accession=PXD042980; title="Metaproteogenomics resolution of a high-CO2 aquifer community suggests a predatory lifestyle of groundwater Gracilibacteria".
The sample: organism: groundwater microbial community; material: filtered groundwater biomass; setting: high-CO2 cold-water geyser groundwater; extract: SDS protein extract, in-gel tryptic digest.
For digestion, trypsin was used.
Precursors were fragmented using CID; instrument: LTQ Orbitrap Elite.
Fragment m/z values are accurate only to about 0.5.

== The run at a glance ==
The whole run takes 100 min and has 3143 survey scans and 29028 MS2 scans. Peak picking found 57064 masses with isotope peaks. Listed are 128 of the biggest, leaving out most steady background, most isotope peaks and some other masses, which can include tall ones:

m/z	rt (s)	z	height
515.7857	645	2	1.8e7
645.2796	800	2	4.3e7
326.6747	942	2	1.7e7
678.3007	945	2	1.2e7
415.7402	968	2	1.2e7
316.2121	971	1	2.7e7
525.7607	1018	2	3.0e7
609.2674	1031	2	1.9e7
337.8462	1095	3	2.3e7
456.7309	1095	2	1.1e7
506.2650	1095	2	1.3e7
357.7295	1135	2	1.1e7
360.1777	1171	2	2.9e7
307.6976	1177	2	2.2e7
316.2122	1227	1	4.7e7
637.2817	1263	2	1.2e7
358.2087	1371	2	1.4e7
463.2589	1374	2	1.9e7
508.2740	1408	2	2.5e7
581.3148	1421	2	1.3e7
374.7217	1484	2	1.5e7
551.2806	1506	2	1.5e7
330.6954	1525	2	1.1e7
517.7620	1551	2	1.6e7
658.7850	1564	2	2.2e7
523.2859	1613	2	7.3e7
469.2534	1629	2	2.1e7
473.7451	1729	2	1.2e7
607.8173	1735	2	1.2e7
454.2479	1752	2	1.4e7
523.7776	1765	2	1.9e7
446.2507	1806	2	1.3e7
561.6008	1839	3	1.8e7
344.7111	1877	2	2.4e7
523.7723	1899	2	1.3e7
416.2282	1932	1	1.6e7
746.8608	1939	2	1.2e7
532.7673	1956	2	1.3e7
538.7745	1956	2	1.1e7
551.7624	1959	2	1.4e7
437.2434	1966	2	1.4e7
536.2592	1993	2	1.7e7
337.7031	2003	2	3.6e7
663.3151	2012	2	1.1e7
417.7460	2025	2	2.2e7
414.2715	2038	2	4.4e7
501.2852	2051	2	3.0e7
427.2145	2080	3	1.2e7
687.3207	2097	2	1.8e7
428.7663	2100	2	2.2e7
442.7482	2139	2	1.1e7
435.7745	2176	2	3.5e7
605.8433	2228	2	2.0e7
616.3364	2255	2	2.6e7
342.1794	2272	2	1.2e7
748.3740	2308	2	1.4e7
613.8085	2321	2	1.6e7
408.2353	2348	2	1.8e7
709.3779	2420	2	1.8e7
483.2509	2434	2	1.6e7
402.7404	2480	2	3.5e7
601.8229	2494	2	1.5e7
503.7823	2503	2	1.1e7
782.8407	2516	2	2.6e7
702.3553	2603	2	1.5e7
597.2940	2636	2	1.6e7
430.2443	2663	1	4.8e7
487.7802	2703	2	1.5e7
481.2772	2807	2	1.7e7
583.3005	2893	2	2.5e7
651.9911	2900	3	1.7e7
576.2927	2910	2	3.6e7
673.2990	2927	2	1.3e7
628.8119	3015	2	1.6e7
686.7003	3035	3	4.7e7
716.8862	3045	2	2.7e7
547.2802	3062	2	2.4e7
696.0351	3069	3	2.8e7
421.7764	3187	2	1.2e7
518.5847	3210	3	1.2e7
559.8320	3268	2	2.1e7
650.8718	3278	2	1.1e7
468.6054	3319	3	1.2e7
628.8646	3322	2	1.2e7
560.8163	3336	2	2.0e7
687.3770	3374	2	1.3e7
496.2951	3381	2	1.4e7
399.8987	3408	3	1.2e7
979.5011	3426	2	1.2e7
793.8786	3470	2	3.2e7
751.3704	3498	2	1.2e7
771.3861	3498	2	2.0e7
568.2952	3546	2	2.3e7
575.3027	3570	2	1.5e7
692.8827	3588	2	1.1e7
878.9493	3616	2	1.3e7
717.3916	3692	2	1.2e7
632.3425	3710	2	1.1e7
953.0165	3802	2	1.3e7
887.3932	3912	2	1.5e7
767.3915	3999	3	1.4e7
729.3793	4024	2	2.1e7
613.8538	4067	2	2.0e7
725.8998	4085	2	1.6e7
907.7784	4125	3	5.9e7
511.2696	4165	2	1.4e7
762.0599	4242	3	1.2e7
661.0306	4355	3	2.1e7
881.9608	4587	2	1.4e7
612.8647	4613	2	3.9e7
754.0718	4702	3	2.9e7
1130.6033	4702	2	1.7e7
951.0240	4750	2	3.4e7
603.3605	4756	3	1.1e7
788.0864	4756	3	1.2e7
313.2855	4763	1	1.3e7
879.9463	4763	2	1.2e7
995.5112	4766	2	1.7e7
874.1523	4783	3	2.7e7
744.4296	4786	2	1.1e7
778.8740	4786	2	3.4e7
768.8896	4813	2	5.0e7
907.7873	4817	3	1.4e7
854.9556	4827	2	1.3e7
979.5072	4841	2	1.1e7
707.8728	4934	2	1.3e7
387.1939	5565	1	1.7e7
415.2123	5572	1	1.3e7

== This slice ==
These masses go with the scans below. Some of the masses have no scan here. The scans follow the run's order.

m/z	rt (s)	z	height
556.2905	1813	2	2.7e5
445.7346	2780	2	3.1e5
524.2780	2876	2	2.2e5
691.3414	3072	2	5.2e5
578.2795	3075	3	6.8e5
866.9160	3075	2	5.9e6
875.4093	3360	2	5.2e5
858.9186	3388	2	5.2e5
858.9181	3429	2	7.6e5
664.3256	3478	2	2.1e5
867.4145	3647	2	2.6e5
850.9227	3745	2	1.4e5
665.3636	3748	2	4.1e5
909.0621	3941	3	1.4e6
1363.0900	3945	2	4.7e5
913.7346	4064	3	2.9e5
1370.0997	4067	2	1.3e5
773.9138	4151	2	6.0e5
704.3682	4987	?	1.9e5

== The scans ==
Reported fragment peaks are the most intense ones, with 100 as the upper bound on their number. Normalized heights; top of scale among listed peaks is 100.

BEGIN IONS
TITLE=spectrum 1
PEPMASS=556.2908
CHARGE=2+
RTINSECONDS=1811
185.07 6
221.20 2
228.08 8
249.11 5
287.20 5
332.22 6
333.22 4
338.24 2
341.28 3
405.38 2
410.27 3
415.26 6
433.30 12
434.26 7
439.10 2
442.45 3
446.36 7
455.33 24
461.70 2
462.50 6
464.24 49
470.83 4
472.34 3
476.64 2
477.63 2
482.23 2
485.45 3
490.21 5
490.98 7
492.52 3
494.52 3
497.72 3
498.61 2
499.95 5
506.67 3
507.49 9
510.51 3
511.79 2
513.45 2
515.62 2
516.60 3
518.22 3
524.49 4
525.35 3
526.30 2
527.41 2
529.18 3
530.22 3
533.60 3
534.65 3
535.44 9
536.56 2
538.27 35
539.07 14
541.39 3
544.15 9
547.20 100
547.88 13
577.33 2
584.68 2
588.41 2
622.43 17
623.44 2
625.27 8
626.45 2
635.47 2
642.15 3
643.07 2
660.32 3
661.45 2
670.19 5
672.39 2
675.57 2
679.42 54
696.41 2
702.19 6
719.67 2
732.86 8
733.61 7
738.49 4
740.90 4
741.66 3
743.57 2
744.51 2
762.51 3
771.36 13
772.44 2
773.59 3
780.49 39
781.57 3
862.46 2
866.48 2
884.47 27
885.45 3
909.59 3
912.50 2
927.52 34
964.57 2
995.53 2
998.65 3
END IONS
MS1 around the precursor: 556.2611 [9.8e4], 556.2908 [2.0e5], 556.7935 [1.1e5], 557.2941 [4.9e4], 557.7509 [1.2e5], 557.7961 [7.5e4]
First choice: IAFTGSTTTGR
Certainty: high, 99%
Explained peaks: 332.22 [b3]; 333.22 [y3]; 405.38 [a4]; 415.26 [b4-H2O]; 433.30 [b4]; 434.26 [y4]; 455.33 [y9-H2O 2+]; 464.24 [y9 2+]; 472.34 [b5-H2O]; 535.44 [y5]; 536.56 [y5 13C]; 547.20 [precursor-H2O 2+]; 577.33 [b6]; 622.43 [y6]; 623.44 [y6 13C]; 660.32 [b7-H2O]; 679.42 [y7]; 780.49 [y8]; 781.57 [y8 13C]; 862.46 [b9-H2O]; 927.52 [y9]; 998.65 [y10]

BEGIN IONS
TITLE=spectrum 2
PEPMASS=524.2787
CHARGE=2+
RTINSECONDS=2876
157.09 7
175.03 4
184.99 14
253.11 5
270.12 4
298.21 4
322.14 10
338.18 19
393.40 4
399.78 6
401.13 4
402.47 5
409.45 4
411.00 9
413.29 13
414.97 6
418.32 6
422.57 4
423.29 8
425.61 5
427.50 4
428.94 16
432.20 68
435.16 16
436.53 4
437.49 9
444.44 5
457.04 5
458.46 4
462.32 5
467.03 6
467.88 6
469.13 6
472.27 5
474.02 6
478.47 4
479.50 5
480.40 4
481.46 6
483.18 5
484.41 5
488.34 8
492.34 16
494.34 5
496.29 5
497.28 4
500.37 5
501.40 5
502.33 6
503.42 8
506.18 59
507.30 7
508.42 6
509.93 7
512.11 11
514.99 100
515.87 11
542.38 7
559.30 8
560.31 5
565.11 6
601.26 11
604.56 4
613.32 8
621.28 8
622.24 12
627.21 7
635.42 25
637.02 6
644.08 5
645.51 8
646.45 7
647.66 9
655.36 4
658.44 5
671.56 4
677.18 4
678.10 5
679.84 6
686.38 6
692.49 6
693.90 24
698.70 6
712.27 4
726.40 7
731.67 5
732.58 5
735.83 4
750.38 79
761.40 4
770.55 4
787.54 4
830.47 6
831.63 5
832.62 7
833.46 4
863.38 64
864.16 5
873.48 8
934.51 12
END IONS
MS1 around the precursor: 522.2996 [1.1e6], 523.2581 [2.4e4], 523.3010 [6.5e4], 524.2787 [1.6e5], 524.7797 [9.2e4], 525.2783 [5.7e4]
First choice: LAIDEALM(ox)R
Certainty: high, 99%
Explained peaks: 175.03 [y1]; 184.99 [b2]; 270.12 [a3]; 298.21 [b3]; 322.14 [y2]; 413.29 [b4]; 432.20 [y7 2+]; 435.16 [y3]; 506.18 [y4]; 507.30 [y4 13C]; 514.99 [precursor-H2O 2+]; 542.38 [b5]; 613.32 [b6]; 635.42 [y5]; 726.40 [b7]; 750.38 [y6]; 863.38 [y7]; 873.48 [b8]; 934.51 [y8]

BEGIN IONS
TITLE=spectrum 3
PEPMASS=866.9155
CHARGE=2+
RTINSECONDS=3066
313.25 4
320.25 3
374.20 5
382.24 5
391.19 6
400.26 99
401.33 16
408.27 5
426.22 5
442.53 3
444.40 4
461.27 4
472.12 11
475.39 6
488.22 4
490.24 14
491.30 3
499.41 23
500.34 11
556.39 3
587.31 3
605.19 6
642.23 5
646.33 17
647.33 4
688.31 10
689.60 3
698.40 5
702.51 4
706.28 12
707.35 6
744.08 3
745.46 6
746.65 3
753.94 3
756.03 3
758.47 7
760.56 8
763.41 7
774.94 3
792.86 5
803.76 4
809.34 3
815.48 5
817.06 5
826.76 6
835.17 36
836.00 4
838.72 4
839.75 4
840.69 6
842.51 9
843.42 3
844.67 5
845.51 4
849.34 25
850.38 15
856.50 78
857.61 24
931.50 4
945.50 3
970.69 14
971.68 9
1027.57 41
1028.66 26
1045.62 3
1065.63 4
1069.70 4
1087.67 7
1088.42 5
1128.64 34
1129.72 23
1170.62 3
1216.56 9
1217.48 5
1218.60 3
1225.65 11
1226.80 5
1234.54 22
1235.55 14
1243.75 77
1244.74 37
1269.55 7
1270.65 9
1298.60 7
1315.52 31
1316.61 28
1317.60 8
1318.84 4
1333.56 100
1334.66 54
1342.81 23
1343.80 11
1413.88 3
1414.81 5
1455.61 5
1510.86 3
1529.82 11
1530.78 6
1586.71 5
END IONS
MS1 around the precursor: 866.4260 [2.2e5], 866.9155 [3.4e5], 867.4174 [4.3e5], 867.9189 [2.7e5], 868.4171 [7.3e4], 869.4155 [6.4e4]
First choice: GM(ox)DAVDTGNPLM(ox)VPVGK
Certainty: high, 99%
Explained peaks: 320.25 [b3]; 382.24 [y4-H2O]; 391.19 [b4]; 400.26 [y4]; 401.33 [y4 13C]; 472.12 [b5-H2O]; 490.24 [b5]; 491.30 [b5 13C]; 499.41 [y5]; 587.31 [b6-H2O]; 605.19 [b6]; 646.33 [y6]; 647.33 [y6 13C]; 688.31 [b7-H2O]; 706.28 [b7]; 707.35 [b7 13C]; 763.41 [b8]; 849.34 [a9]; 856.50 [y8]; 857.61 [y8 13C]; 970.69 [y9]; 971.68 [y9 13C]; 1027.57 [y10]; 1028.66 [y10 13C]; 1128.64 [y11]; 1129.72 [y11 13C]; 1216.56 [b12-H2O]; 1225.65 [y12-H2O]; 1226.80 [y12-H2O 13C]; 1234.54 [b12]; 1235.55 [b12 13C]; 1243.75 [y12]; 1244.74 [y12 13C]; 1315.52 [b13-H2O]; 1333.56 [b13]; 1334.66 [b13 13C]; 1342.81 [y13]; 1343.80 [y13 13C]; 1510.86 [y15-H2O]; 1529.82 [b15]; 1530.78 [b15 13C]; 1586.71 [b16]

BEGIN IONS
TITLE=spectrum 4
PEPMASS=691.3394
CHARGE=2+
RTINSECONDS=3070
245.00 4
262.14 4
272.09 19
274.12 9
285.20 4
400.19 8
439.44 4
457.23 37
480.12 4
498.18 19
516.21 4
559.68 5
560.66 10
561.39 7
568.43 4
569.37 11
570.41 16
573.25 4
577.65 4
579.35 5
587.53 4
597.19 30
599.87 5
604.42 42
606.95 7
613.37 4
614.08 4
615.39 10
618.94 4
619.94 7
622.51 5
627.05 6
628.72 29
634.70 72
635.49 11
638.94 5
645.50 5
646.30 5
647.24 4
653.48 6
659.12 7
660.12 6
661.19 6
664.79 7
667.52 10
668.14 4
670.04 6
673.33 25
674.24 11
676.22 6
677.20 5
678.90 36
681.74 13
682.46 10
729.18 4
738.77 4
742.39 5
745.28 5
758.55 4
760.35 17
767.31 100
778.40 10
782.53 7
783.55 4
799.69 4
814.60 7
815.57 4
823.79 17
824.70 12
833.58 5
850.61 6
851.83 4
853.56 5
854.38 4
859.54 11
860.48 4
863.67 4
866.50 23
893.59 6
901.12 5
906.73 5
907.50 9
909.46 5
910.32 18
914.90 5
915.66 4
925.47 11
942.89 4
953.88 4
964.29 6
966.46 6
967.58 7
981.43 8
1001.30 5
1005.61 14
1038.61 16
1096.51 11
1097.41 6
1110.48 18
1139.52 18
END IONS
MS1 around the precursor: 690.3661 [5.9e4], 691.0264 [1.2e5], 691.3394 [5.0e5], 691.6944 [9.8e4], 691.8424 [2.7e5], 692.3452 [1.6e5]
First choice: ELTGDVYFGQPR
Certainty: high, 99%
Explained peaks: 272.09 [y2]; 400.19 [y3]; 457.23 [y4]; 498.18 [b5-H2O]; 516.21 [b5]; 570.41 [y10 2+]; 597.19 [b6-H2O]; 604.42 [y5]; 615.39 [b6]; 682.46 [precursor-H2O 2+]; 760.35 [b7-H2O]; 767.31 [y6]; 778.40 [b7]; 866.50 [y7]; 907.50 [b8-H2O]; 925.47 [b8]; 981.43 [y8]; 1038.61 [y9]; 1110.48 [b10]; 1139.52 [y10]

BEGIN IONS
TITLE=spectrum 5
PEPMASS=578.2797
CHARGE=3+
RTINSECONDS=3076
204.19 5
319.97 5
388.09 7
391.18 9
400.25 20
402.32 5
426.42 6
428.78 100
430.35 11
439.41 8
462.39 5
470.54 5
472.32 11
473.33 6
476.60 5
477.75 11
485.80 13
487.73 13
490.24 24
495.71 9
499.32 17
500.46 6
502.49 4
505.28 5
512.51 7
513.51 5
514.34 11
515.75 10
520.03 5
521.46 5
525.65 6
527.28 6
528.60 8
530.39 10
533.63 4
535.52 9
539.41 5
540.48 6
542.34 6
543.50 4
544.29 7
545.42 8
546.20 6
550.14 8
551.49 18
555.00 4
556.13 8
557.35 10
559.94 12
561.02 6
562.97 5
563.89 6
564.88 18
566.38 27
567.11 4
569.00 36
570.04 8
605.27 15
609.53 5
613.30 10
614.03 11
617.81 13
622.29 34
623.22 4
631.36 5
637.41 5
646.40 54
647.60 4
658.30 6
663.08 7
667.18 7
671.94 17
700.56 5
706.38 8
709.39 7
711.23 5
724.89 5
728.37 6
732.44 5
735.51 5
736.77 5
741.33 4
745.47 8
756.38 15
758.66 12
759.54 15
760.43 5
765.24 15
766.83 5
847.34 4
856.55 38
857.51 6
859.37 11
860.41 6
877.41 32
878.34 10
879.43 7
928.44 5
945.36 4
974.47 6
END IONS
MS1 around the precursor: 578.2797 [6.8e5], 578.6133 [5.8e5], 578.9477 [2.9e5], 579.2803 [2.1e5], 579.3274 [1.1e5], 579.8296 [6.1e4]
The same neutral mass as scan 3, at another charge and at about the same time. The peaks in common include scan 3's b4, b5, b6, b7, y4, y5, y6 and y8.
First choice: GM(ox)DAVDTGNPLM(ox)VPVGK
Certainty: high, 99%
Explained peaks: 204.19 [y2]; 391.18 [b4]; 400.25 [y4]; 428.78 [y8 2+]; 430.35 [b9-H2O 2+]; 472.32 [b5-H2O]; 485.80 [y9 2+]; 487.73 [b10 2+]; 490.24 [b5]; 499.32 [y5]; 500.46 [y5 13C]; 514.34 [y10 2+]; 535.52 [b11-H2O 2+]; 564.88 [y11 2+]; 605.27 [b6]; 617.81 [b12 2+]; 622.29 [y12 2+]; 646.40 [y6]; 647.60 [y6 13C]; 671.94 [y13 2+]; 706.38 [b7]; 759.54 [y7]; 760.43 [y7 13C]; 765.24 [y15 2+ or b15 2+]; 856.55 [y8]; 857.51 [y8 13C]; 859.37 [b9-H2O]; 860.41 [b9-H2O 13C]; 877.41 [b9]; 878.34 [b9 13C]; 974.47 [b10]

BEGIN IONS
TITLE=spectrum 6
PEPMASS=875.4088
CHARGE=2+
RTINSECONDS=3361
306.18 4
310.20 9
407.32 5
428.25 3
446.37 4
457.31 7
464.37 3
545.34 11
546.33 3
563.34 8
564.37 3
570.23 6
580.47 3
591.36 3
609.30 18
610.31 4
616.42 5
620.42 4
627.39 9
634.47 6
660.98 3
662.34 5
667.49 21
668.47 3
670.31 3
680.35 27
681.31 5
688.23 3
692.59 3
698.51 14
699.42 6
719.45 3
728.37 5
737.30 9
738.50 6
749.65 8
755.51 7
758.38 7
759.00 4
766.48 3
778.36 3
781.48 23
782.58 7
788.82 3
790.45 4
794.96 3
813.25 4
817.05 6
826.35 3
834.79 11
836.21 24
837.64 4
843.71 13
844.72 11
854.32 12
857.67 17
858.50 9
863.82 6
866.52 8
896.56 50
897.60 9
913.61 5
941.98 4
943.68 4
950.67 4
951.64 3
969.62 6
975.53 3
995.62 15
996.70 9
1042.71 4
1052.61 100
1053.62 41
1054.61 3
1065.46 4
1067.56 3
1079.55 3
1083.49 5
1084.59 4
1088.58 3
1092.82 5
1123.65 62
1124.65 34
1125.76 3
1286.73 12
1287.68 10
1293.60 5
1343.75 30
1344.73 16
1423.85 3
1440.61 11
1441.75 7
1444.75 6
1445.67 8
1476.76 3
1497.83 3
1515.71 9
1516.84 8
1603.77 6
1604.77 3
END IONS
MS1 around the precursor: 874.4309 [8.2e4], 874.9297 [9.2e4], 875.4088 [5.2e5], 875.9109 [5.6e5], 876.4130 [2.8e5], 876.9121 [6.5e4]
First choice: SM(ox)ATGYAGVDNPLFYK
Certainty: high, 99%
Explained peaks: 306.18 [b3]; 310.20 [y2]; 407.32 [b4]; 446.37 [b5-H2O]; 457.31 [y3]; 464.37 [b5]; 609.30 [b6-H2O]; 627.39 [b6]; 667.49 [y5]; 668.47 [y5 13C]; 670.31 [a7]; 680.35 [b7-H2O]; 698.51 [b7]; 699.42 [b7 13C]; 737.30 [b8-H2O]; 749.65 [y14-H2O 2+]; 755.51 [b8]; 781.48 [y6]; 782.58 [y6 13C]; 854.32 [b9]; 866.52 [precursor-H2O 2+]; 896.56 [y7]; 897.60 [y7 13C]; 969.62 [b10]; 995.62 [y8]; 996.70 [y8 13C]; 1052.61 [y9]; 1053.62 [y9 13C]; 1065.46 [b11-H2O]; 1083.49 [b11]; 1084.59 [b11 13C]; 1123.65 [y10]; 1124.65 [y10 13C]; 1286.73 [y11]; 1287.68 [y11 13C]; 1293.60 [b13]; 1343.75 [y12]; 1344.73 [y12 13C]; 1440.61 [b14]; 1441.75 [b14 13C]; 1444.75 [y13]; 1497.83 [y14-H2O]; 1515.71 [y14]; 1516.84 [y14 13C]; 1603.77 [b15]; 1604.77 [b15 13C]

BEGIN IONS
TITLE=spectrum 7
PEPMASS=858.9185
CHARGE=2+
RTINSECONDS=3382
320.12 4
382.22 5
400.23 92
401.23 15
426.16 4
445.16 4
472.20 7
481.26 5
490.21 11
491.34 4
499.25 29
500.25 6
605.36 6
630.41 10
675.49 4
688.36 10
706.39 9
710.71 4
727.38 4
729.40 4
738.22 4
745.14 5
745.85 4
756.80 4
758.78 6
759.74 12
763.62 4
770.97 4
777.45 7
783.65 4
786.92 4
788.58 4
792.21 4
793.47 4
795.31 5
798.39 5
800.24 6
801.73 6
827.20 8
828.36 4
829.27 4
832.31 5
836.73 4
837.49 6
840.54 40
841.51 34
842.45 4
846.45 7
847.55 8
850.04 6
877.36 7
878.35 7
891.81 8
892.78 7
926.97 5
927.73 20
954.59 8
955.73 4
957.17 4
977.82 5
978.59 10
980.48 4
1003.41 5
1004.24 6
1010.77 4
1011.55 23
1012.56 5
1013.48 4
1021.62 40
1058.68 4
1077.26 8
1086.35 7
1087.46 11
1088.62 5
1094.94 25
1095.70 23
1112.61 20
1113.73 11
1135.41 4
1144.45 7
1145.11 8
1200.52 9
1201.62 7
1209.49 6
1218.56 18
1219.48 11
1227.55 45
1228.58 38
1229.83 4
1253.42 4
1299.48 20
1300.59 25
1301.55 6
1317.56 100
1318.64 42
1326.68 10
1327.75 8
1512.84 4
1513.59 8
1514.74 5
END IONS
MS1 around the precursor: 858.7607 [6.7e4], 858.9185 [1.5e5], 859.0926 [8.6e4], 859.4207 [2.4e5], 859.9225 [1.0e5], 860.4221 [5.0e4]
Relative to scan 3, this peptide measures about 15.99 Da lighter. Shared peaks include scan 3's b3, b5, b7, y4 and y5. Moved by the same mass: that scan's b12 to 1218.56, b13 to 1317.56, b15 to 1513.59, y6 to 630.41, y8 to 840.54.
First choice: GM(ox)DAVDTGNPLMVPVGK
Certainty: high, 99%
Explained peaks: 320.12 [b3]; 382.22 [y4-H2O]; 400.23 [y4]; 401.23 [y4 13C]; 472.20 [b5-H2O]; 481.26 [y5-H2O]; 490.21 [b5]; 491.34 [b5 13C]; 499.25 [y5]; 500.25 [y5 13C]; 630.41 [y6]; 688.36 [b7-H2O]; 706.39 [b7]; 840.54 [y8]; 877.36 [b9]; 954.59 [y9]; 955.73 [y9 13C]; 1011.55 [y10]; 1012.56 [y10 13C]; 1087.46 [b11]; 1088.62 [b11 13C]; 1112.61 [y11]; 1113.73 [y11 13C]; 1200.52 [b12-H2O]; 1218.56 [b12]; 1219.48 [b12 13C]; 1227.55 [y12]; 1228.58 [y12 13C]; 1299.48 [b13-H2O]; 1300.59 [b13-NH3]; 1301.55 [b13-NH3 13C]; 1317.56 [b13]; 1318.64 [b13 13C]; 1326.68 [y13]; 1327.75 [y13 13C]; 1512.84 [y15]; 1513.59 [b15]; 1514.74 [b15 13C]

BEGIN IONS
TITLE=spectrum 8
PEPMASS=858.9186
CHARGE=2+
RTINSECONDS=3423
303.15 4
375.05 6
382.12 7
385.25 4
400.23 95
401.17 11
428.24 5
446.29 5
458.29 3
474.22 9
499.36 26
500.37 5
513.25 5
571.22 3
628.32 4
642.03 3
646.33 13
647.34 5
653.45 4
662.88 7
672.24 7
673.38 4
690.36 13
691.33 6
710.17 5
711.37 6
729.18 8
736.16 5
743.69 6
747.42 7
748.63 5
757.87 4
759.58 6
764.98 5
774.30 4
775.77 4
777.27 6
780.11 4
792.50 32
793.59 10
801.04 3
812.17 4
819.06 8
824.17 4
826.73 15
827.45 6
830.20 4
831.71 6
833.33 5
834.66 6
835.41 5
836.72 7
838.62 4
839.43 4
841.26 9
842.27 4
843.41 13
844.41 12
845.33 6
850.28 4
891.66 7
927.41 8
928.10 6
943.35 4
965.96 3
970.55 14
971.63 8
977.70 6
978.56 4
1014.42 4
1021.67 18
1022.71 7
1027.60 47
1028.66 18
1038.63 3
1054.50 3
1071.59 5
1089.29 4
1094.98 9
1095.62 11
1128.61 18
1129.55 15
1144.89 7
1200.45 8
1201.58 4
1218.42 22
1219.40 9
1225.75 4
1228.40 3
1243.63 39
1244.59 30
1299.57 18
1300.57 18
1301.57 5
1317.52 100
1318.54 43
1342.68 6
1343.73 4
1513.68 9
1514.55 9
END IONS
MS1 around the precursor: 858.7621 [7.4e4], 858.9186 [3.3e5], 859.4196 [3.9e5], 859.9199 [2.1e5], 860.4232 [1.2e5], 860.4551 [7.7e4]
The same precursor as scan 7. A modification may sit on another residue here, which would move the fragments between the two sites. Shared peaks include scan 7's b12, b13, b15, y4 and y5.
First choice: GMDAVDTGNPLM(ox)VPVGK
Certainty: high, 99%
Explained peaks: 303.15 [y3]; 375.05 [b4]; 400.23 [y4]; 401.17 [y4 13C]; 446.29 [a5]; 474.22 [b5]; 499.36 [y5]; 500.37 [y5 13C]; 571.22 [b6-H2O]; 628.32 [y6-H2O]; 646.33 [y6]; 647.34 [y6 13C]; 672.24 [b7-H2O]; 690.36 [b7]; 691.33 [b7 13C]; 747.42 [b8]; 759.58 [y7]; 833.33 [a9]; 839.43 [y8-NH3]; 843.41 [b9-H2O]; 970.55 [y9]; 971.63 [y9 13C]; 1027.60 [y10]; 1028.66 [y10 13C]; 1054.50 [b11-NH3]; 1071.59 [b11]; 1128.61 [y11]; 1129.55 [y11 13C]; 1200.45 [b12-H2O]; 1218.42 [b12]; 1219.40 [b12 13C]; 1243.63 [y12]; 1244.59 [y12 13C]; 1299.57 [b13-H2O]; 1317.52 [b13]; 1318.54 [b13 13C]; 1342.68 [y13]; 1343.73 [y13 13C]; 1513.68 [b15]; 1514.55 [b15 13C]

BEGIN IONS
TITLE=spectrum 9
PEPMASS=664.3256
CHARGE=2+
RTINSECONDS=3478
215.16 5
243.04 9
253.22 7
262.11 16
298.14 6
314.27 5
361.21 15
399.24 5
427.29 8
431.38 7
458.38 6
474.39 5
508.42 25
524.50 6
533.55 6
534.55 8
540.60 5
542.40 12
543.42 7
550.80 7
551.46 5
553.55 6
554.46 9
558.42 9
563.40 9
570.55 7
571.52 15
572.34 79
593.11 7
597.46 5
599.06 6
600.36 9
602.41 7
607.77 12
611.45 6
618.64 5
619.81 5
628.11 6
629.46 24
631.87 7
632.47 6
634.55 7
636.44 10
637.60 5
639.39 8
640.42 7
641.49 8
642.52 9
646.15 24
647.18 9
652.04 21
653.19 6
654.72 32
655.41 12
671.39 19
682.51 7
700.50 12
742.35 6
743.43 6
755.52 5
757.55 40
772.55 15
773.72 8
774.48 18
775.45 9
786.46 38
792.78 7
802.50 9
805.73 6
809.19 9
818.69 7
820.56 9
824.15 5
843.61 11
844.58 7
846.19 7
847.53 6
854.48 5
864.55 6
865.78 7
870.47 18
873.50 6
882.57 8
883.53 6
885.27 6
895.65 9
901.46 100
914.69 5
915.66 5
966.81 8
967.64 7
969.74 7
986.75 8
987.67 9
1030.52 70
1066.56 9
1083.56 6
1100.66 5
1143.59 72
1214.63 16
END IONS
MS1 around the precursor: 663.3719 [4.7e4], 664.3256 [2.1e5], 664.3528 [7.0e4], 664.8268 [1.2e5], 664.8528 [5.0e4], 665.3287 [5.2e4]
First choice: IALEDDYFVSR
Certainty: fairly high, 90%
Explained peaks: 262.11 [y2]; 361.21 [y3]; 399.24 [a4]; 427.29 [b4]; 508.42 [y4]; 542.40 [b5]; 572.34 [y9 2+]; 607.77 [y10 2+]; 639.39 [b6-H2O]; 655.41 [precursor-H2O 2+]; 671.39 [y5]; 786.46 [y6]; 802.50 [b7-H2O]; 820.56 [b7]; 901.46 [y7]; 1030.52 [y8]; 1066.56 [b9]; 1143.59 [y9]; 1214.63 [y10]

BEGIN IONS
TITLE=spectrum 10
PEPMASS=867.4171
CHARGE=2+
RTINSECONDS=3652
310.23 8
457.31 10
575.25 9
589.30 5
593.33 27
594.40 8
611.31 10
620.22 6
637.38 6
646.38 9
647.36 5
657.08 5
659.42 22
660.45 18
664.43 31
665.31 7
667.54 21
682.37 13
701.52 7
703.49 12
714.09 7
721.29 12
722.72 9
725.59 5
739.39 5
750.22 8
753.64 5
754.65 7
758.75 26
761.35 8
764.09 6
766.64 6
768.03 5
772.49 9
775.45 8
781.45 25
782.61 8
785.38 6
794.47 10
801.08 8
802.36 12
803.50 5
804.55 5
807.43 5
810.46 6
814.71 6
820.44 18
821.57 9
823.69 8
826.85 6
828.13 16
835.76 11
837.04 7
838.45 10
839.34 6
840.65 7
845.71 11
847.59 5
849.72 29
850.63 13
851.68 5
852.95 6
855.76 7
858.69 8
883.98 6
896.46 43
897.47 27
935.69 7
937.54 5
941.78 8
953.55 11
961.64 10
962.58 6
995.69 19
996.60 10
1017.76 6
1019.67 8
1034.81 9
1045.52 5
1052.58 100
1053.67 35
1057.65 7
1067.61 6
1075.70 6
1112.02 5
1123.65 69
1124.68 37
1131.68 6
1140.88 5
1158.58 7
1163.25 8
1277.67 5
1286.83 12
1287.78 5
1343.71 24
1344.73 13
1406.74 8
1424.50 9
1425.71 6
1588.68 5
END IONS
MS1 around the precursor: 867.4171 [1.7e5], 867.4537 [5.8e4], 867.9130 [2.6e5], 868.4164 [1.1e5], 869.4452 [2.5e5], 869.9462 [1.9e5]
Relative to scan 6, the neutral mass is about 15.98 Da lighter. Recurring here: that scan's y5, y6, y7, y8, y9, y10, y11 and y12. Moved by the same mass: that scan's b6 to 611.31, b7 to 682.37, b8 to 739.39, b9 to 838.45, b10 to 953.55.
First choice: SMATGYAGVDNPLFYK
Certainty: high, 99%
Explained peaks: 310.23 [y2]; 457.31 [y3]; 593.33 [b6-H2O]; 594.40 [b6-H2O 13C]; 611.31 [b6]; 664.43 [b7-H2O]; 667.54 [y5]; 682.37 [b7]; 721.29 [b8-H2O]; 739.39 [b8]; 781.45 [y6]; 782.61 [y6 13C]; 810.46 [a9]; 820.44 [b9-H2O]; 821.57 [b9-H2O 13C]; 838.45 [b9]; 839.34 [b9 13C]; 896.46 [y7]; 897.47 [y7 13C]; 953.55 [b10]; 995.69 [y8]; 996.60 [y8 13C]; 1052.58 [y9]; 1053.67 [y9 13C]; 1067.61 [b11]; 1123.65 [y10]; 1124.68 [y10 13C]; 1277.67 [b13]; 1286.83 [y11]; 1287.78 [y11 13C]; 1343.71 [y12]; 1344.73 [y12 13C]; 1406.74 [b14-H2O]

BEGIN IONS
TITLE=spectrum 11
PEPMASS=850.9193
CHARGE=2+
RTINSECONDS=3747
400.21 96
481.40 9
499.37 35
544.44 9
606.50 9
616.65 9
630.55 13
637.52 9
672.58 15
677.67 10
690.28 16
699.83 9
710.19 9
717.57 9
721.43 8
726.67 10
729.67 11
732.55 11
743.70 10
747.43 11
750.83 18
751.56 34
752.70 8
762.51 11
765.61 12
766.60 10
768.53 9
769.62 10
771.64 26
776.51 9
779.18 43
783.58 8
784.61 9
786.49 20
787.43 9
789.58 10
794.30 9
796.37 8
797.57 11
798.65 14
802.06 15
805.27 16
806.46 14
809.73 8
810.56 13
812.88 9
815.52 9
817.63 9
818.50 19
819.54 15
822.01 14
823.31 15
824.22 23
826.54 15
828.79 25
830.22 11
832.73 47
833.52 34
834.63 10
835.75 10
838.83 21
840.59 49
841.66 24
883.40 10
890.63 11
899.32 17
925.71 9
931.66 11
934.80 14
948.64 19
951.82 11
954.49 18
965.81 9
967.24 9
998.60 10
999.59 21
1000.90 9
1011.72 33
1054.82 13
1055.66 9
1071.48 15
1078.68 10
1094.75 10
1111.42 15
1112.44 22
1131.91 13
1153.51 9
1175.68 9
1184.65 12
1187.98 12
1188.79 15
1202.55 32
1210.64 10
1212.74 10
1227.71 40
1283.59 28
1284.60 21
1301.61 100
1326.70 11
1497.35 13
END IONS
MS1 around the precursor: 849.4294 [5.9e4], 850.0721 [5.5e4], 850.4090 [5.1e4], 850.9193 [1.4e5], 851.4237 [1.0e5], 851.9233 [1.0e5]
Relative to scan 7, the neutral mass is about 16.00 Da lighter. Recurring here: scan 7's y4, y5, y6, y8, y9, y10, y12 and y13. Shifted by that mass: scan 7's b7 to 690.28, b11 to 1071.48, b12 to 1202.55, b13 to 1301.61.
First choice: GMDAVDTGNPLMVPVGK
Certainty: high, 99%
Explained peaks: 400.21 [y4]; 481.40 [y5-H2O]; 499.37 [y5]; 630.55 [y6]; 690.28 [b7]; 747.43 [b8]; 840.59 [y8]; 841.66 [y8 13C]; 954.49 [y9]; 1011.72 [y10]; 1071.48 [b11]; 1202.55 [b12]; 1227.71 [y12]; 1283.59 [b13-H2O]; 1301.61 [b13]; 1326.70 [y13]

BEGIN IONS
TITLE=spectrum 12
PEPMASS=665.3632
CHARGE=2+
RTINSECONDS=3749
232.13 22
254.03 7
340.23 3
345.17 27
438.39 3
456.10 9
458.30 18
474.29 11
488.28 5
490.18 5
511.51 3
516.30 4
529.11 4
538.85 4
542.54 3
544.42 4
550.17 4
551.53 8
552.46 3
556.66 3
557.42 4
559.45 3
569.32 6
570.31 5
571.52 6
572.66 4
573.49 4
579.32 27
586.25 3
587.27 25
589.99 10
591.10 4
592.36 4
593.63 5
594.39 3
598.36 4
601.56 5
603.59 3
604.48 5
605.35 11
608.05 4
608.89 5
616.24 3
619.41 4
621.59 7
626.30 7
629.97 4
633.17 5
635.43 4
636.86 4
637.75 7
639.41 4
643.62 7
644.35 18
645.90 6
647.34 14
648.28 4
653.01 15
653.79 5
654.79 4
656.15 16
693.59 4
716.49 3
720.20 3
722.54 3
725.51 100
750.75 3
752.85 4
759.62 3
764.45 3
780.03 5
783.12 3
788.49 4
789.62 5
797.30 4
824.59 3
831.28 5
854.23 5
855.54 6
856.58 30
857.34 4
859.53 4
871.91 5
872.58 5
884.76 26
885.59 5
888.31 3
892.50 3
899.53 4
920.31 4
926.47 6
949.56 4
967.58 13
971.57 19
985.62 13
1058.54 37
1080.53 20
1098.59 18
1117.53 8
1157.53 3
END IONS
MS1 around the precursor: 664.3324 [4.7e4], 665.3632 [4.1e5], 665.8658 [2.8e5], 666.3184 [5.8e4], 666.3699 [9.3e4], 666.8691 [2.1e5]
First choice: ATVSDMGPLLLGR
Certainty: high, 99%
Explained peaks: 232.13 [y2]; 345.17 [y3]; 456.10 [b5-H2O]; 458.30 [y4]; 474.29 [b5]; 571.52 [y5]; 579.32 [y11 2+]; 587.27 [b6-H2O]; 605.35 [b6]; 644.35 [b7-H2O]; 656.15 [precursor-H2O 2+]; 725.51 [y7]; 856.58 [y8]; 967.58 [b10-H2O]; 971.57 [y9]; 985.62 [b10]; 1058.54 [y10]; 1080.53 [b11-H2O]; 1098.59 [b11]

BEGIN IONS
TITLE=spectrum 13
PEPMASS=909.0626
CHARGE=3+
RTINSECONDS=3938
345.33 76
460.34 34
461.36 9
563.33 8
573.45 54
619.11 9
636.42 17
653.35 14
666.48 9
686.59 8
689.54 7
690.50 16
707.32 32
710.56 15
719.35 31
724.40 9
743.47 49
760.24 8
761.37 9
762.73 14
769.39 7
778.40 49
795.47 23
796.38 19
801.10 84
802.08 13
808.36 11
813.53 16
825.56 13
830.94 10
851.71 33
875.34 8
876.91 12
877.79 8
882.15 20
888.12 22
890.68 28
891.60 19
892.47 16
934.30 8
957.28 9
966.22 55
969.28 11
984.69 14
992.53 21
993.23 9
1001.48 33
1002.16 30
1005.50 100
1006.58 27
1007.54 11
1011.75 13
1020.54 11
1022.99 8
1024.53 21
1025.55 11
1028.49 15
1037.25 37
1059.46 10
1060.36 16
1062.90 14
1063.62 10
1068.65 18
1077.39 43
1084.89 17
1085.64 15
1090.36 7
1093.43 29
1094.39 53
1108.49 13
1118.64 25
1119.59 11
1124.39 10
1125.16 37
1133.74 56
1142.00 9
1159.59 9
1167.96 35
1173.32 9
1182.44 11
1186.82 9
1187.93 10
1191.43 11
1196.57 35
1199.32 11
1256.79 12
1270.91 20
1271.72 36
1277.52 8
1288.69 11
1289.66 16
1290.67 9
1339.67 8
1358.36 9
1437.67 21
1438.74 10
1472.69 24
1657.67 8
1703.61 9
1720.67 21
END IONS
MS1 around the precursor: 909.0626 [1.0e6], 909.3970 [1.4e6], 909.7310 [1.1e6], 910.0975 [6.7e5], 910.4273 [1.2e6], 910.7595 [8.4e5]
First choice: GNYGFNAANDTYGDMIEM(ox)GILDPTK as its M+2 isotope
Certainty: fairly high, 85%
Explained peaks: 345.33 [y3]; 460.34 [y4]; 461.36 [y4 13C]; 563.33 [b11 2+]; 573.45 [y5]; 653.35 [b6]; 686.59 [y6]; 724.40 [b7]; 743.47 [y7]; 778.40 [b8-NH3]; 795.47 [b8]; 890.68 [y8]; 891.60 [y8 13C]; 1024.53 [b10]; 1025.55 [b10 13C]; 1093.43 [y20 2+]; 1108.49 [b11-NH3]; 1288.69 [b12]

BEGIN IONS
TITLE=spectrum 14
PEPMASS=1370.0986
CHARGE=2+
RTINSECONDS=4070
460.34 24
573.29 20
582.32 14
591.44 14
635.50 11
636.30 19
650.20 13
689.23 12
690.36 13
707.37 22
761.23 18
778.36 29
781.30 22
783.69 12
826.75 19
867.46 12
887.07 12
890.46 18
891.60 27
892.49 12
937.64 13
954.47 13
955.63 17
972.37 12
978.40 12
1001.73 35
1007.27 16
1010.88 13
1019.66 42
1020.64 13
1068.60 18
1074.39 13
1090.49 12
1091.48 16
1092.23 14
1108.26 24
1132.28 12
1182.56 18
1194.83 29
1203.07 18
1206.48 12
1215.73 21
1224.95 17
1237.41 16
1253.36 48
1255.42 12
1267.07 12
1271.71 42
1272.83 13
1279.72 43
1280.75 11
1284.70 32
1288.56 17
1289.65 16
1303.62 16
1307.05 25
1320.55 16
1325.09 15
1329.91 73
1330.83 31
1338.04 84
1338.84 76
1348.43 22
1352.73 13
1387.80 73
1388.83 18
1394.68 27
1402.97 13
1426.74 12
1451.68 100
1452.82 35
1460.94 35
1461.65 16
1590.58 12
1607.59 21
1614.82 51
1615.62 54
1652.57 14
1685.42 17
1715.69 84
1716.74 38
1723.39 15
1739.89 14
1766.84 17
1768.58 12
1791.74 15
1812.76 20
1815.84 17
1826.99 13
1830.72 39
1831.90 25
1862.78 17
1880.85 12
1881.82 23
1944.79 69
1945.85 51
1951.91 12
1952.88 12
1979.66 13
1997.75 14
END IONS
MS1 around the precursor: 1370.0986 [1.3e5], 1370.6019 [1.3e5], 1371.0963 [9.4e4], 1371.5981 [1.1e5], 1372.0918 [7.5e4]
First choice: GNYGFNAANDTYGDM(ox)IEM(ox)GILDPTK
Certainty: high, 99%
Explained peaks: 460.34 [y4]; 573.29 [y5]; 636.30 [b6-NH3]; 707.37 [b7-NH3]; 778.36 [b8-NH3]; 890.46 [y8]; 1007.27 [b10-NH3]; 1019.66 [y9]; 1020.64 [y9 13C]; 1203.07 [y22 2+]; 1279.72 [y11]; 1280.75 [y11 13C]; 1284.70 [y23 2+]; 1288.56 [b12]; 1289.65 [b12 13C]; 1394.68 [y12]; 1451.68 [y13]; 1452.82 [y13 13C]; 1590.58 [b15-NH3]; 1607.59 [b15]; 1614.82 [y14]; 1715.69 [y15]; 1716.74 [y15 13C]; 1830.72 [y16]; 1831.90 [y16 13C]; 1944.79 [y17]; 1945.85 [y17 13C]

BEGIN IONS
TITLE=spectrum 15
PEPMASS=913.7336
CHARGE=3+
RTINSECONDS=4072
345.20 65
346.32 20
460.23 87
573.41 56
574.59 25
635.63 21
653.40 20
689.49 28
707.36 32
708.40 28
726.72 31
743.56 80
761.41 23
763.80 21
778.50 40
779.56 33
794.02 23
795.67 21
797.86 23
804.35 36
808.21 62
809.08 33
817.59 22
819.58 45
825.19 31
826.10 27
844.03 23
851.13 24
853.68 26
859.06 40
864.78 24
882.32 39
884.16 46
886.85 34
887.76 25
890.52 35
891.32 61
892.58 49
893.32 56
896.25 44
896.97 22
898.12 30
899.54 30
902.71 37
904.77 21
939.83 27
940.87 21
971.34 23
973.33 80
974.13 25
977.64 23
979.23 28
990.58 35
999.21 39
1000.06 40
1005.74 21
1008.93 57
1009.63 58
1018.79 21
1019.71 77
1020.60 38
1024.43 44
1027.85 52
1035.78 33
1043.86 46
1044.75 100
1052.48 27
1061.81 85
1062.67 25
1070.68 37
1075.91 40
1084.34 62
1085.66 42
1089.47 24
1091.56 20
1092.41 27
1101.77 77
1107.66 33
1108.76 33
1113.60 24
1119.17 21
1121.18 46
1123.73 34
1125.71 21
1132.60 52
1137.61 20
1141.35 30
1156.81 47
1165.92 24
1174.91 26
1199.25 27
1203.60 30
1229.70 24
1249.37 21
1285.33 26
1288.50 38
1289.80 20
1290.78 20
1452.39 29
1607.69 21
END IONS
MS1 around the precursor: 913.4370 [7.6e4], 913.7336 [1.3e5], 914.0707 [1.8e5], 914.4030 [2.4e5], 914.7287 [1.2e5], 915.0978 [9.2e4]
Same neutral mass as scan 14, in a different charge state and at about the same time. Shared peaks include that scan's b12, b15, y4, y5 and y8.
First choice: GNYGFNAANDTYGDM(ox)IEM(ox)GILDPTK
Certainty: high, 99%
Explained peaks: 345.20 [y3]; 460.23 [y4]; 573.41 [y5]; 574.59 [y5 13C]; 653.40 [b6]; 726.72 [y13 2+]; 743.56 [y7]; 804.35 [b15 2+]; 808.21 [y14 2+]; 890.52 [y8]; 973.33 [y17 2+]; 999.21 [b18 2+]; 1008.93 [y18 2+]; 1024.43 [b10]; 1027.85 [b19 2+]; 1043.86 [y19 2+]; 1084.34 [b20 2+]; 1132.60 [y10]; 1174.91 [y21 2+]; 1288.50 [b12]; 1607.69 [b15]

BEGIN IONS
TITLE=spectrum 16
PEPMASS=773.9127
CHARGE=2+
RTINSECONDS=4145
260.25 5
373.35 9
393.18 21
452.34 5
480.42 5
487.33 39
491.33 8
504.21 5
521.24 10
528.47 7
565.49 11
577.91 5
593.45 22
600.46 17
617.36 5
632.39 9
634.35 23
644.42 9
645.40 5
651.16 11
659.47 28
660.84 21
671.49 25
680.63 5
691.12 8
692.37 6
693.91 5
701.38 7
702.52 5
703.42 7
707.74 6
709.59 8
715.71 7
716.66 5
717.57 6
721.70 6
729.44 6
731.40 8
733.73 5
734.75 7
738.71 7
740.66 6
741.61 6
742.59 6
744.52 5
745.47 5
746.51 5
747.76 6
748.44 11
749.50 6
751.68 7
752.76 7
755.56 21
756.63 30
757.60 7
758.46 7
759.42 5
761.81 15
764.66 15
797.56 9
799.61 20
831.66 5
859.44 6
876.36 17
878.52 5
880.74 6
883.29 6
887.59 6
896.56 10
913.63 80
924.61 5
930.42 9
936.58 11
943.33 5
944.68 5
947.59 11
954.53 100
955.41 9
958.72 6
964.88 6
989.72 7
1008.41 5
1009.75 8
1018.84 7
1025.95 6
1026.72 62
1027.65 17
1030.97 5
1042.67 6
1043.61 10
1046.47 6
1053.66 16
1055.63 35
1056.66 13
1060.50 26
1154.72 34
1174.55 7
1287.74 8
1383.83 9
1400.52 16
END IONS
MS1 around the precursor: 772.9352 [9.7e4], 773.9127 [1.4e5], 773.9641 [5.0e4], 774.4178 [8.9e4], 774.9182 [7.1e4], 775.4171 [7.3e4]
First choice: NDYQLNQALNLLK
Certainty: high, 99%
Explained peaks: 260.25 [y2]; 373.35 [y3]; 393.18 [b3]; 487.33 [y4]; 504.21 [b4-NH3]; 521.24 [b4]; 577.91 [y10 2+]; 600.46 [y5]; 617.36 [b5-NH3]; 634.35 [b5]; 659.47 [y11 2+]; 671.49 [y6]; 731.40 [b6-NH3]; 748.44 [b6]; 749.50 [b6 13C]; 799.61 [y7]; 859.44 [b7-NH3]; 876.36 [b7]; 896.56 [y8-NH3]; 913.63 [y8]; 930.42 [b8-NH3]; 947.59 [b8]; 1026.72 [y9]; 1027.65 [y9 13C]; 1043.61 [b9-NH3]; 1060.50 [b9]; 1154.72 [y10]; 1174.55 [b10]; 1287.74 [b11]

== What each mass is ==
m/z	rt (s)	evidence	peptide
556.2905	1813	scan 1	IAFTGSTTTGR
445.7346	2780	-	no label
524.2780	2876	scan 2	LAIDEALM(ox)R
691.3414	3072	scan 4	ELTGDVYFGQPR
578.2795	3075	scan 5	GM(ox)DAVDTGNPLM(ox)VPVGK
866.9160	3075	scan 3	GM(ox)DAVDTGNPLM(ox)VPVGK
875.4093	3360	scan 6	SM(ox)ATGYAGVDNPLFYK
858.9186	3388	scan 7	GM(ox)DAVDTGNPLMVPVGK
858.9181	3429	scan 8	GMDAVDTGNPLM(ox)VPVGK
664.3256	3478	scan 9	IALEDDYFVSR
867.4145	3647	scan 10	SMATGYAGVDNPLFYK
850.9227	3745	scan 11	GMDAVDTGNPLMVPVGK
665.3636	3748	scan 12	ATVSDMGPLLLGR
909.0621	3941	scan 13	GNYGFNAANDTYGDMIEM(ox)GILDPTK as its M+2 isotope
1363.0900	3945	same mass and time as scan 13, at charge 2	GNYGFNAANDTYGDMIEM(ox)GILDPTK as its M+2 isotope
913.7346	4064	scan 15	GNYGFNAANDTYGDM(ox)IEM(ox)GILDPTK
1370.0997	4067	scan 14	GNYGFNAANDTYGDM(ox)IEM(ox)GILDPTK
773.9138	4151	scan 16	NDYQLNQALNLLK
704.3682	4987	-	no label